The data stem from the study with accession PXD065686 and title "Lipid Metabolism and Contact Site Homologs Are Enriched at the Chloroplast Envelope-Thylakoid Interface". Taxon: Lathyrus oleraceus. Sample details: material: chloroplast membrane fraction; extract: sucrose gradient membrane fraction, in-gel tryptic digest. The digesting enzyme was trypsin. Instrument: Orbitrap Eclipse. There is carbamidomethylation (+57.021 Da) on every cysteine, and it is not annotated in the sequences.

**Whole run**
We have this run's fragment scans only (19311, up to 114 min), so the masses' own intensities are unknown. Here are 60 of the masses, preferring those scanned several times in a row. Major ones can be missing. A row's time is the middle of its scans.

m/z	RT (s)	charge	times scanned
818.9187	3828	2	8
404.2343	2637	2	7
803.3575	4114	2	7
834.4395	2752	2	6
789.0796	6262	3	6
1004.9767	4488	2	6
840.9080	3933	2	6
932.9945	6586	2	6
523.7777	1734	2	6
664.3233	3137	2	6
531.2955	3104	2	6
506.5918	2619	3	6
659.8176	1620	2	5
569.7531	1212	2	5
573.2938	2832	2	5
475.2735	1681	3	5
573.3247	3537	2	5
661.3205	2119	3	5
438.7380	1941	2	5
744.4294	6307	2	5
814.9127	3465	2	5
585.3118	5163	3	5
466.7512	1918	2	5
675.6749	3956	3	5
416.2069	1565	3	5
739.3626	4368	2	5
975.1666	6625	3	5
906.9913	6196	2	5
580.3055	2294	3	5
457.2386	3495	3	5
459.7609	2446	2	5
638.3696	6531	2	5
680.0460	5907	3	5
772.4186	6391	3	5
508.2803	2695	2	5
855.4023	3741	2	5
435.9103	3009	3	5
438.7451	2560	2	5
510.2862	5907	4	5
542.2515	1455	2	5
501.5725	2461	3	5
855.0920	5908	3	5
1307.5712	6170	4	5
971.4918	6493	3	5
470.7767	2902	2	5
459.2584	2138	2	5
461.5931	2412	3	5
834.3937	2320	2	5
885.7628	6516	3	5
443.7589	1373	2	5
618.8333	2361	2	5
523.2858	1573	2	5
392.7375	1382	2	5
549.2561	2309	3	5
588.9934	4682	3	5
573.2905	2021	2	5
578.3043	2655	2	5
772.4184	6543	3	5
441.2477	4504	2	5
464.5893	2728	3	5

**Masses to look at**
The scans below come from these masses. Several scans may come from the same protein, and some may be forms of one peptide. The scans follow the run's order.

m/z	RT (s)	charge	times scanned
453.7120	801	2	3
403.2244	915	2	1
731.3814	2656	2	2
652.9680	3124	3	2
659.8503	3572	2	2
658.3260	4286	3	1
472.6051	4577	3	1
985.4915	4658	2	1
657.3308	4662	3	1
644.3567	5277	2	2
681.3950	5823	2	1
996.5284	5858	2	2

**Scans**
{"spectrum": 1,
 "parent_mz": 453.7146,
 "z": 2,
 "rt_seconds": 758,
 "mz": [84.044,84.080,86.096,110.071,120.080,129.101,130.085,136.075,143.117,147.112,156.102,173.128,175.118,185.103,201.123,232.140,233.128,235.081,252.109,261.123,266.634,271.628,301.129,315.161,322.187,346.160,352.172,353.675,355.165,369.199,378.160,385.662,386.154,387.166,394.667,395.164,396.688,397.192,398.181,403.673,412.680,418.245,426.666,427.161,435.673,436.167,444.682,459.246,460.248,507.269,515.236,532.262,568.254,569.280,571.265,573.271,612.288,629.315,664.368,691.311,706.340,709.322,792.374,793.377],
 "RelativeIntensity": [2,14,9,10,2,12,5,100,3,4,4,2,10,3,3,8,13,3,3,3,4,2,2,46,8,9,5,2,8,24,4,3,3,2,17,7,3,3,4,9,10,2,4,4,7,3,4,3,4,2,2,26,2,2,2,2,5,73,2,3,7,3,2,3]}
Assignments:
* 175.118 = y1
* 232.140 = y2
* 369.199 = y3
* 532.262 = y4
* 266.634 = y4 2+
* 629.315 = y5
* 315.161 = y5 2+
* 792.374 = y6
* 352.172 = y3-NH3
* 515.236 = y4-NH3
* 612.288 = y5-NH3
* 233.128 = int. YP-CO
* 261.123 = int. YP
* 301.129 = int. YH
* 398.181 = int. PYH
* 110.071 = immonium H
* 136.075 = immonium Y
Sequence: GGYPYHGR
Certainty: 99%

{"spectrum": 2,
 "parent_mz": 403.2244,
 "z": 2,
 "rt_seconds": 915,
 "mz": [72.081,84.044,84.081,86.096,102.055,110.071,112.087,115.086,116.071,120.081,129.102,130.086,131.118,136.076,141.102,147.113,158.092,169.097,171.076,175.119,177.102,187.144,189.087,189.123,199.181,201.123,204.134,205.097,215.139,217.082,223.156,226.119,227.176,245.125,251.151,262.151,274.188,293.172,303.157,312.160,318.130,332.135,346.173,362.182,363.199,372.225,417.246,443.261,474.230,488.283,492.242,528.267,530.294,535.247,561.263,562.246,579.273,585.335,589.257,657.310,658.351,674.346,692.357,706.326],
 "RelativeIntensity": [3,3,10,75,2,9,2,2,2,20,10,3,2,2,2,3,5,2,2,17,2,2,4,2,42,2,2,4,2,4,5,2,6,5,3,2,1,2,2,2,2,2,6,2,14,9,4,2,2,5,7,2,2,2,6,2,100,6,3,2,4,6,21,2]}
Assignments:
* 175.119 = y1
* 262.151 = y2
* 363.199 = y3
* 492.242 = y4
* 579.273 = y5
* 692.357 = y6
* 227.176 = b2
* 158.092 = y1-NH3
* 245.125 = y2-NH3
* 346.173 = y3-NH3
* 474.230 = y4-H2O
* 561.263 = y5-H2O
* 562.246 = y5-NH3
* 674.346 = y6-H2O
* 199.181 = a2
* 171.076 = int. TS-H2O
* 189.087 = int. TS
* 201.123 = int. LS
* 217.082 = int. SE
* 318.130 = int. SET
* 84.044 = immonium E-H2O
* 86.096 = immonium L/I
* 102.055 = immonium E
* 112.087 = immonium R-NH3
Sequence: LLSETSR
Certainty: 99%
Apparently also in the isolation window: FGASAPAGK (2+, m/z 403.21): y1 147.113, y2 204.134, b2 205.097, y4 372.225, y5 443.261, y6 530.294, y8 658.351

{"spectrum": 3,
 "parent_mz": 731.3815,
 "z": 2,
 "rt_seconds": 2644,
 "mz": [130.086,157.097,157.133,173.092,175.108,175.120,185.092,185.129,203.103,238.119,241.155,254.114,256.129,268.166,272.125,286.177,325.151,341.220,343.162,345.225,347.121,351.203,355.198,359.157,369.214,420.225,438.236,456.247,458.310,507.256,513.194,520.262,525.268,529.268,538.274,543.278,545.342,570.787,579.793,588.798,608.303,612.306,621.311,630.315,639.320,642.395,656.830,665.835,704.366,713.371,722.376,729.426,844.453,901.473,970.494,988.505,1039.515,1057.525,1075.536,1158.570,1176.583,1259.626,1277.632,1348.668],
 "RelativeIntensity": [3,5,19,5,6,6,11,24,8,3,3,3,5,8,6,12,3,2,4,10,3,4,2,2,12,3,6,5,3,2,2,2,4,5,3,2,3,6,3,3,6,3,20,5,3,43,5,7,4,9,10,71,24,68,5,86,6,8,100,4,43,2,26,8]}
Assignments:
* 175.120 = y1
* 345.225 = y3
* 458.310 = y4
* 545.342 = y5
* 642.395 = y6
* 729.426 = y7
* 844.453 = y8
* 901.473 = y9
* 988.505 = y10
* 1075.536 = y11
* 538.274 = y11 2+
* 1176.583 = y12
* 588.798 = y12 2+
* 1277.632 = y13
* 639.320 = y13 2+
* 1348.668 = y14
* 185.129 = b2
* 286.177 = b3
* 970.494 = y10-H2O
* 1057.525 = y11-H2O
* 529.268 = y11-H2O 2+
* 1158.570 = y12-H2O
* 579.793 = y12-H2O 2+
* 1259.626 = y13-H2O
* 630.315 = y13-H2O 2+
* 665.835 = y14-H2O 2+
* 268.166 = b3-H2O
* 369.214 = b4-H2O
* 456.247 = b5-H2O
* 543.278 = b6-H2O
* 157.133 = a2
* 722.376 = precursor-H2O 2+
* 157.097 = int. SP-CO
* 173.092 = int. AT
* 175.108 = int. TT-CO
* 185.092 = int. SP
* 203.103 = int. TT
* 254.114 = int. SPS-H2O
* 272.125 = int. SPS
* 347.121 = int. SSGD
* 355.198 = int. PSLG
Sequence: IATTSSGDSPSLGIR
Certainty: 99%

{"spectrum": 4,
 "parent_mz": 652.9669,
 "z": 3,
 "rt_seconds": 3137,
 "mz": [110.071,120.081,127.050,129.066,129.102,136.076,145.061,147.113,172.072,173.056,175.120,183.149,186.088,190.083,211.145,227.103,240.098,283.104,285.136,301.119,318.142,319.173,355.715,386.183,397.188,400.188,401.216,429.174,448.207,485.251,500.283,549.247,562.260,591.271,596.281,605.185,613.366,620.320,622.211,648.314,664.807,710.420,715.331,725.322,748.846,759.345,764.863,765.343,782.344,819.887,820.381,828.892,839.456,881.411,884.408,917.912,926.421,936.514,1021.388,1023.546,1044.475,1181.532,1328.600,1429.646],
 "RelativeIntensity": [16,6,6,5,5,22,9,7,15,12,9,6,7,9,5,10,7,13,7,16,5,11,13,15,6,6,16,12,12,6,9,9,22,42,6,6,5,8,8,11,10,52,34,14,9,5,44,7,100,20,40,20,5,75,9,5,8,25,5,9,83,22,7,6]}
Assignments:
* 175.120 = y1
* 319.173 = y3
* 562.260 = y5
* 725.322 = y6
* 782.344 = y7
* 881.411 = y8
* 1044.475 = y9
* 1181.532 = y10
* 591.271 = y10 2+
* 1328.600 = y11
* 664.807 = y11 2+
* 1429.646 = y12
* 715.331 = y12 2+
* 764.863 = y13 2+
* 828.892 = y14 2+
* 173.056 = b2
* 301.119 = b3
* 429.174 = b4
* 819.887 = y14-H2O 2+
* 820.381 = y14-NH3 2+
* 884.408 = y15-NH3 2+
* 283.104 = b3-H2O
* 145.061 = a2
* 186.088 = int. GQ
* 285.136 = int. FH
* 386.183 = int. TFH
* 485.251 = int. VTFH
* 549.247 = int. TFHY
* 110.071 = immonium H
* 120.081 = immonium F
* 136.076 = immonium Y
Sequence: DGQQVTFHYVGYNESGR
Certainty: 99%
Apparently also in the isolation window: YGDDGNPSQSPEPLVPER (3+, m/z 652.97): y3 401.216, y4 500.283, y5 613.366, b6 622.211, y6 710.420, y8 936.514, b10 1021.388, y9 1023.546

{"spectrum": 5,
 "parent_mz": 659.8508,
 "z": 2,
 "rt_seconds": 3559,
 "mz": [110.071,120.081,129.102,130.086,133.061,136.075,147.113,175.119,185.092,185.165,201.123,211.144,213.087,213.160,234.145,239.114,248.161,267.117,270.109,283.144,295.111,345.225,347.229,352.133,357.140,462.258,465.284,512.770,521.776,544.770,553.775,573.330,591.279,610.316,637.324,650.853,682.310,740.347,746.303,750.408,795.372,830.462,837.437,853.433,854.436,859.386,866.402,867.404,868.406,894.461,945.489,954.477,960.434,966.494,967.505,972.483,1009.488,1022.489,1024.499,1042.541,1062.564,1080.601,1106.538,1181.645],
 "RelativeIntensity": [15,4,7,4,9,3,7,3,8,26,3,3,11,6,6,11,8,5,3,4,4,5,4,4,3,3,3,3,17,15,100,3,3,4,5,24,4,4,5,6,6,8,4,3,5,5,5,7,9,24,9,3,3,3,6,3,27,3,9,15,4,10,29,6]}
Assignments:
* 147.113 = y1
* 248.161 = y2
* 637.324 = y5
* 750.408 = y6
* 837.437 = y7
* 894.461 = y8
* 1009.488 = y9
* 1106.538 = y10
* 553.775 = y10 2+
* 610.316 = y11 2+
* 213.160 = b2
* 129.102 = y1-H2O
* 130.086 = y1-NH3
* 830.462 = y8-CH4SO
* 945.489 = y9-CH4SO
* 1042.541 = y10-CH4SO
* 521.776 = y10-CH4SO 2+
* 544.770 = y10-H2O 2+
* 185.165 = a2
* 185.092 = int. PD-CO
* 201.123 = int. SL
* 211.144 = int. LP
* 213.087 = int. PD
* 270.109 = int. PDG
* 357.140 = int. PDGS
Sequence: VLPDGSLM(ox)EITK
Certainty: 99%
Apparently also in the isolation window: M(ox)FGVAGDYDGIR (2+, m/z 658.80): y1 175.119, b2 295.111, y3 345.225, b3 352.133, y8 866.402, y10 1022.489

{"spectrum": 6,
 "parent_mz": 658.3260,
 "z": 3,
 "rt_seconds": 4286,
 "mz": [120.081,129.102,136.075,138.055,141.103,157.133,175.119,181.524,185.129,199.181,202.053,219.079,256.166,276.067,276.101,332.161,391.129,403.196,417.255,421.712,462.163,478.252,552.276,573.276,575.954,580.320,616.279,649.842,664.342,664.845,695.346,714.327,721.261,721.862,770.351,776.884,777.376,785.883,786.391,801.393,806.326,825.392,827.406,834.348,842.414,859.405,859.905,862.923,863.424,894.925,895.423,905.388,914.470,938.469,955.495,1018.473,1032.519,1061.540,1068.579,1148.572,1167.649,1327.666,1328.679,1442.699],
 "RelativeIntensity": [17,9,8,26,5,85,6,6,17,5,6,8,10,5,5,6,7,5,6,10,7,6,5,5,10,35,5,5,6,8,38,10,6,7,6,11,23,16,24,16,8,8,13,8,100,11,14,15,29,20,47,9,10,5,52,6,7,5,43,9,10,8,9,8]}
Assignments:
* 417.255 = y3
* 580.320 = y4
* 695.346 = y5
* 842.414 = y6
* 421.712 = y6 2+
* 955.495 = y7
* 478.252 = y7 2+
* 1068.579 = y8
* 1167.649 = y9
* 1327.666 = y10
* 664.342 = y10 2+
* 1442.699 = y11
* 721.862 = y11 2+
* 785.883 = y12 2+
* 859.405 = y13 2+
* 573.276 = y13 3+
* 894.925 = y14 2+
* 185.129 = b2
* 256.166 = b3
* 403.196 = b4
* 806.326 = b7
* 905.388 = b8
* 1018.473 = b9
* 129.102 = y1-H2O
* 825.392 = y6-NH3
* 938.469 = y7-NH3
* 776.884 = y12-H2O 2+
* 777.376 = y12-NH3 2+
* 827.406 = y13-CH4SO 2+
* 862.923 = y14-CH4SO 2+
* 157.133 = a2
* 219.079 = int. AM(ox)
* 276.101 = int. M(ox)Q
* 332.161 = int. IAM(ox)
* 391.129 = int. M(ox)QD
* 462.163 = int. AM(ox)QD
* 120.081 = immonium F
* 136.075 = immonium Y
* 664.845 = y10 2+ 13C
* 786.391 = y12 2+ 13C
* 859.905 = y13 2+ 13C
* 863.424 = y14-CH4SO 2+ 13C
* 1328.679 = y10 13C
Sequence: AIAM(ox)QDCVLIFDYNRK
Certainty: 99%

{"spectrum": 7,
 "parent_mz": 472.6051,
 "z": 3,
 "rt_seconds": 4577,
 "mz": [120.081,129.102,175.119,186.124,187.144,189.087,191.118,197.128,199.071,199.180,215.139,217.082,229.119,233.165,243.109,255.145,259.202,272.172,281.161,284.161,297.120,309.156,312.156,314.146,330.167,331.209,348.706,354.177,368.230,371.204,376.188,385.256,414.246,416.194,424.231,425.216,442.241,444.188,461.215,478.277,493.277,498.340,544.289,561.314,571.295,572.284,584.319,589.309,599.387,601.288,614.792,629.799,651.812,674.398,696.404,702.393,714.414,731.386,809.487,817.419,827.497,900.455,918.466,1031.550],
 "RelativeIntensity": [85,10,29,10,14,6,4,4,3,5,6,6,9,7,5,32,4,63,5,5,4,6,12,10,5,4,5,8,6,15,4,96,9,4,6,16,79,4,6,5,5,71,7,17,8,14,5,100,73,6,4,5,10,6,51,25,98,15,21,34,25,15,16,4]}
Assignments:
* 175.119 = y1
* 272.172 = y2
* 385.256 = y3
* 498.340 = y4
* 599.387 = y5
* 714.414 = y6
* 827.497 = y7
* 186.124 = b2
* 371.204 = b4
* 442.241 = b5
* 589.309 = b6
* 702.393 = b7
* 817.419 = b8
* 918.466 = b9
* 1031.550 = b10
* 255.145 = y2-NH3
* 368.230 = y3-NH3
* 696.404 = y6-H2O
* 348.706 = y6-H2O 2+
* 809.487 = y7-H2O
* 354.177 = b4-NH3
* 424.231 = b5-H2O
* 425.216 = b5-NH3
* 571.295 = b6-H2O
* 572.284 = b6-NH3
* 900.455 = b9-H2O
* 414.246 = a5
* 561.314 = a6
* 674.398 = a7
* 187.144 = int. TL-CO
* 189.087 = int. DT-CO
* 197.128 = int. TL-H2O
* 199.071 = int. DT-H2O
* 215.139 = int. TL
* 217.082 = int. DT
* 229.119 = int. LD
* 243.109 = int. GGQ
* 312.156 = int. LDT-H2O
* 314.146 = int. GGQA
* 330.167 = int. LDT
* 376.188 = int. FLD
* 120.081 = immonium F
Sequence: KGGQAFLDTLLPR
Certainty: 99%

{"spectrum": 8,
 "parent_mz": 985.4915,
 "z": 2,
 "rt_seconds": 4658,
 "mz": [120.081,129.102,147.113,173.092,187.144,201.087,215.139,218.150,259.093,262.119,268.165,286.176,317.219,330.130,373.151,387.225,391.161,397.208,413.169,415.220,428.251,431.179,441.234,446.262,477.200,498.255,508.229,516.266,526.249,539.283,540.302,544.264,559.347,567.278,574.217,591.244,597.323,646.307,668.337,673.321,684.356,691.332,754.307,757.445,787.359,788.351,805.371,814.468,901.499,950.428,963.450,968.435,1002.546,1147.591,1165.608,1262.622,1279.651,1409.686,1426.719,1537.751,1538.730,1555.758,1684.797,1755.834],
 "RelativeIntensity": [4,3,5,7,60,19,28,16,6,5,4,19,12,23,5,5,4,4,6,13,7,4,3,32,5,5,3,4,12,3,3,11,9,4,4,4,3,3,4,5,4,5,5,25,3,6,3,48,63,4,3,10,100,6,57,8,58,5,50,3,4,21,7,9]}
Assignments:
* 147.113 = y1
* 218.150 = y2
* 317.219 = y3
* 446.262 = y4
* 559.347 = y5
* 757.445 = y7
* 814.468 = y8
* 901.499 = y9
* 1002.546 = y10
* 1165.608 = y11
* 1279.651 = y12
* 1426.719 = y13
* 1555.758 = y14
* 1684.797 = y15
* 1755.834 = y16
* 215.139 = b2
* 286.176 = b3
* 415.220 = b4
* 544.264 = b5
* 691.332 = b6
* 805.371 = b7
* 968.435 = b8
* 129.102 = y1-H2O
* 428.251 = y4-H2O
* 1147.591 = y11-H2O
* 1262.622 = y12-NH3
* 1409.686 = y13-NH3
* 1537.751 = y14-H2O
* 1538.730 = y14-NH3
* 268.165 = b3-H2O
* 397.208 = b4-H2O
* 526.249 = b5-H2O
* 673.321 = b6-H2O
* 787.359 = b7-H2O
* 788.351 = b7-NH3
* 950.428 = b8-H2O
* 187.144 = a2
* 387.225 = a4
* 516.266 = a5
* 173.092 = int. AE-CO
* 201.087 = int. AE
* 259.093 = int. EE
* 262.119 = int. FN
* 330.130 = int. AEE
* 373.151 = int. EFN-H2O
* 391.161 = int. EFN
* 441.234 = int. PTIE
* 477.200 = int. AEEF
* 540.302 = int. PTIEV
* 120.081 = immonium F
Sequence: TIAEEFNYTSGPTIEVAK
Certainty: 99%

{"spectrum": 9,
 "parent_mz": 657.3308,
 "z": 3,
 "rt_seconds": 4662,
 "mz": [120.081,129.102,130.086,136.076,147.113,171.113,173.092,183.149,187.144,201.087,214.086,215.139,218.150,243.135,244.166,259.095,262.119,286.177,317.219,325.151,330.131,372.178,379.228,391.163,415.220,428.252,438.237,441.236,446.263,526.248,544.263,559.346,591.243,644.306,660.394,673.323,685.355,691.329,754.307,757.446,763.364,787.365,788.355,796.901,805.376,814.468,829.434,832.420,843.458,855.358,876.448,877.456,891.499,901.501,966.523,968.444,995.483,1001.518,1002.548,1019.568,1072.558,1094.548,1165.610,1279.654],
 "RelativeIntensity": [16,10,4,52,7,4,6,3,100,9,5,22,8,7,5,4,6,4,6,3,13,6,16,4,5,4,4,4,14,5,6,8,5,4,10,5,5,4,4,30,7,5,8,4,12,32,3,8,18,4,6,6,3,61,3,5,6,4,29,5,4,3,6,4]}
The same neutral mass as scan 8, at another charge and at about the same time. Shared peaks include that scan's y4, y5, y7, y8, y9, y10, y11 and y12.
Assignments:
* 147.113 = y1
* 218.150 = y2
* 317.219 = y3
* 446.263 = y4
* 559.346 = y5
* 660.394 = y6
* 757.446 = y7
* 379.228 = y7 2+
* 814.468 = y8
* 901.501 = y9
* 1002.548 = y10
* 1165.610 = y11
* 1279.654 = y12
* 215.139 = b2
* 286.177 = b3
* 415.220 = b4
* 544.263 = b5
* 691.329 = b6
* 805.376 = b7
* 968.444 = b8
* 129.102 = y1-H2O
* 130.086 = y1-NH3
* 428.252 = y4-H2O
* 526.248 = b5-H2O
* 673.323 = b6-H2O
* 787.365 = b7-H2O
* 788.355 = b7-NH3
* 187.144 = a2
* 171.113 = int. VA
* 173.092 = int. AE-CO
* 201.087 = int. AE
* 243.135 = int. IE
* 259.095 = int. EE
* 262.119 = int. FN
* 330.131 = int. AEE
* 391.163 = int. EFN
* 441.236 = int. PTIE
* 120.081 = immonium F
* 136.076 = immonium Y
Sequence: TIAEEFNYTSGPTIEVAK
Certainty: 99%

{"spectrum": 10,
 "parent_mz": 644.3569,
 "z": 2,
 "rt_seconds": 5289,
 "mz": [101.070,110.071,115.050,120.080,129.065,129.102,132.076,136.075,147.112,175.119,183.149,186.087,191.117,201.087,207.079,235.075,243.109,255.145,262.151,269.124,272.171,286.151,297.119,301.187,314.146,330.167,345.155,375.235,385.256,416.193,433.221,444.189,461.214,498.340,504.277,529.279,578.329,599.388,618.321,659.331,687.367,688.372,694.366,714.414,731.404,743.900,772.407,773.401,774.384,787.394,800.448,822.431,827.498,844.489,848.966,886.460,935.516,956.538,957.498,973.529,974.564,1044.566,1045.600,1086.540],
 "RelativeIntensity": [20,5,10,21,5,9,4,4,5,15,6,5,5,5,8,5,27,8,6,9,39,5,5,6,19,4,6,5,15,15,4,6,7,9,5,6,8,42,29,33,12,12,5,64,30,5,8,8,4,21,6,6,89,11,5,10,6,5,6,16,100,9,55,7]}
Against scan 7, the neutral mass is about 128.09 Da lighter. The peaks in common include that scan's y1, y2, y3, y4, y5, y6 and y7. Shifted by that mass: that scan's b4 to 243.109 (b3 here), b5 to 314.146 (b4 here), b6 to 461.214 (b5 here).
Assignments:
* 175.119 = y1
* 272.171 = y2
* 385.256 = y3
* 498.340 = y4
* 599.388 = y5
* 714.414 = y6
* 827.498 = y7
* 974.564 = y8
* 1045.600 = y9
* 115.050 = b2
* 243.109 = b3
* 314.146 = b4
* 461.214 = b5
* 255.145 = y2-NH3
* 578.329 = y10-H2O 2+
* 297.119 = b4-NH3
* 444.189 = b5-NH3
* 286.151 = a4
* 433.221 = a5
* 186.087 = int. GQ
* 330.167 = int. LDT
* 101.070 = immonium Q
* 120.080 = immonium F
Sequence: GGQAFLDTLLPR
Certainty: 99%
Apparently also in the isolation window: ASGLKDSQVAEILNEISR (3+, m/z 644.01): y2 262.151, y3 375.235, y4 504.277, y5 618.321, b7 659.331, y6 731.404, b8 787.394, y7 844.489, b9 886.460, b10 957.498, y8 973.529, y9 1044.566, b11 1086.540

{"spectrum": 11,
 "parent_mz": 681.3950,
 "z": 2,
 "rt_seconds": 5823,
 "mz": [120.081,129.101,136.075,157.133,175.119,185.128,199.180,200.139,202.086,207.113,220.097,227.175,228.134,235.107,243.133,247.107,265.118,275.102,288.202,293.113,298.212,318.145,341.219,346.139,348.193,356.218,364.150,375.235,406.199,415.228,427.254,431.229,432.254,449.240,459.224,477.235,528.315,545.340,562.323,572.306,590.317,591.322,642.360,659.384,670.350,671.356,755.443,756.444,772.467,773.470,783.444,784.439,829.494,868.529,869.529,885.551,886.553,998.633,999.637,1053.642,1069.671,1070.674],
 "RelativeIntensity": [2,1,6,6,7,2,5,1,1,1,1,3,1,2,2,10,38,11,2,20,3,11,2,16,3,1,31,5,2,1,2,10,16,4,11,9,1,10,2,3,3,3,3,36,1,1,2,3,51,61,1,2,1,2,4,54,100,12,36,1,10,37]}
Assignments:
* 175.119 = y1
* 288.202 = y2
* 375.235 = y3
* 432.254 = y4
* 545.340 = y5
* 659.384 = y6
* 772.467 = y7
* 885.551 = y8
* 998.633 = y9
* 1069.671 = y10
* 293.113 = b2
* 364.150 = b3
* 477.235 = b4
* 590.317 = b5
* 415.228 = y4-NH3
* 528.315 = y5-NH3
* 642.360 = y6-NH3
* 755.443 = y7-NH3
* 868.529 = y8-NH3
* 275.102 = b2-H2O
* 346.139 = b3-H2O
* 459.224 = b4-H2O
* 572.306 = b5-H2O
* 265.118 = a2
* 449.240 = a4
* 562.323 = a5
* 157.133 = int. AI-CO
* 185.128 = int. AI
* 199.180 = int. IL-CO
* 200.139 = int. LN-CO
* 207.113 = int. YA-CO
* 227.175 = int. IL
* 228.134 = int. LN
* 235.107 = int. YA
* 298.212 = int. AIL
* 341.219 = int. LLN
* 348.193 = int. YAI
* 136.075 = immonium Y
Sequence: EYAILLNLGSLR
Certainty: 99%

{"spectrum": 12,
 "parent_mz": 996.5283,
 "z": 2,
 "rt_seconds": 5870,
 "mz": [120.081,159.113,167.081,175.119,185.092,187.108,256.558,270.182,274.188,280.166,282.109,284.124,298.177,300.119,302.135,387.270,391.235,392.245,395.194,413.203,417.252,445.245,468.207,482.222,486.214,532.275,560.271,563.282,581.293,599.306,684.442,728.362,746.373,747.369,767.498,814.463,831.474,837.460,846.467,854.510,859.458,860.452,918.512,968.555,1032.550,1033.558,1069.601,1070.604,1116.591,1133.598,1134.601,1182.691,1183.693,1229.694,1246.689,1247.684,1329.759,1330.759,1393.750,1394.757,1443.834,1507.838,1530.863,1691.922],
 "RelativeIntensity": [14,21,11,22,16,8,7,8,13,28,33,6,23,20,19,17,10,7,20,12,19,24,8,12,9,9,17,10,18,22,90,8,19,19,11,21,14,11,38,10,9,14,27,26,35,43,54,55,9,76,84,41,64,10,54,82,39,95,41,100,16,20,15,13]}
Assignments:
* 175.119 = y1
* 274.188 = y2
* 387.270 = y3
* 684.442 = y6
* 831.474 = y7
* 918.512 = y8
* 1032.550 = y9
* 1133.598 = y10
* 1246.689 = y11
* 1393.750 = y12
* 187.108 = b2
* 302.135 = b3
* 486.214 = b5
* 599.306 = b6
* 746.373 = b7
* 859.458 = b8
* 854.510 = y8-CH4SO
* 968.555 = y9-CH4SO
* 1069.601 = y10-CH4SO
* 1182.691 = y11-CH4SO
* 1329.759 = y12-CH4SO
* 837.460 = y15-NH3 2+
* 284.124 = b3-H2O
* 468.207 = b5-H2O
* 581.293 = b6-H2O
* 728.362 = b7-H2O
* 159.113 = a2
* 280.166 = int. PSL-H2O
* 282.109 = int. DPS-H2O
* 298.177 = int. PSL
* 300.119 = int. DPS
* 413.203 = int. DPSL
* 445.245 = int. PSLF
* 120.081 = immonium F
* 1033.558 = y9 13C
* 1070.604 = y10-CH4SO 13C
* 1134.601 = y10 13C
* 1247.684 = y11 13C
Sequence: SVDPSLFLTNSM(ox)PSLLVR
Certainty: 99%

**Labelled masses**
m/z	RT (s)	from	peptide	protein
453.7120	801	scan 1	GGYPYHGR	Large ribosomal subunit protein uL18c (A0A9D5BBD9)
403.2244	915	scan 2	LLSETSR	Enoyl-[acyl-carrier-protein] reductase [NADH], chloroplastic (A0A9D4Y040)
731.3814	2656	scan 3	IATTSSGDSPSLGIR	Magnesium transporter (A0A9D4X523)
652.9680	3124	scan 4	DGQQVTFHYVGYNESGR	peptidylprolyl isomerase (A0A9D4XLM0)
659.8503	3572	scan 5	VLPDGSLM(ox)EITK	a variant or close relative of Enoyl-[acyl-carrier-protein] reductase [NADH], chloroplastic (A0A9D4Y040)
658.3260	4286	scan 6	AIAM(ox)QDCVLIFDYNRK	Magnesium transporter (A0A9D4X523)
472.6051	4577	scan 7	KGGQAFLDTLLPR	Magnesium transporter (A0A9D4X523)
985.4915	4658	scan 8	TIAEEFNYTSGPTIEVAK	Large ribosomal subunit protein uL18c (A0A9D5BBD9)
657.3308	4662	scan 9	TIAEEFNYTSGPTIEVAK	Large ribosomal subunit protein uL18c (A0A9D5BBD9)
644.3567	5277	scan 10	GGQAFLDTLLPR	Magnesium transporter (A0A9D4X523)
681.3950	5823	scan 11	EYAILLNLGSLR	Magnesium transporter (A0A9D4X523)
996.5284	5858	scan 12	SVDPSLFLTNSM(ox)PSLLVR	Magnesium transporter (A0A9D4X523)

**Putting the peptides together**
- Scans 1, 8 and 9: 2 peptides of Large ribosomal subunit protein uL18c (KIW84_010377, A0A9D5BBD9). These scans cover residues 102-119 and 142-149 of its 164 residues.
- Scans 2 and 5: 2 peptides of Enoyl-[acyl-carrier-protein] reductase [NADH], chloroplastic (KIW84_034698, A0A9D4Y040) or of its close relatives.
- Scans 3, 6, 7, 10, 11 and 12: 6 peptides of Magnesium transporter (KIW84_057140, A0A9D4X523). These scans cover residues 106-120 and 158-215 of its 453 residues.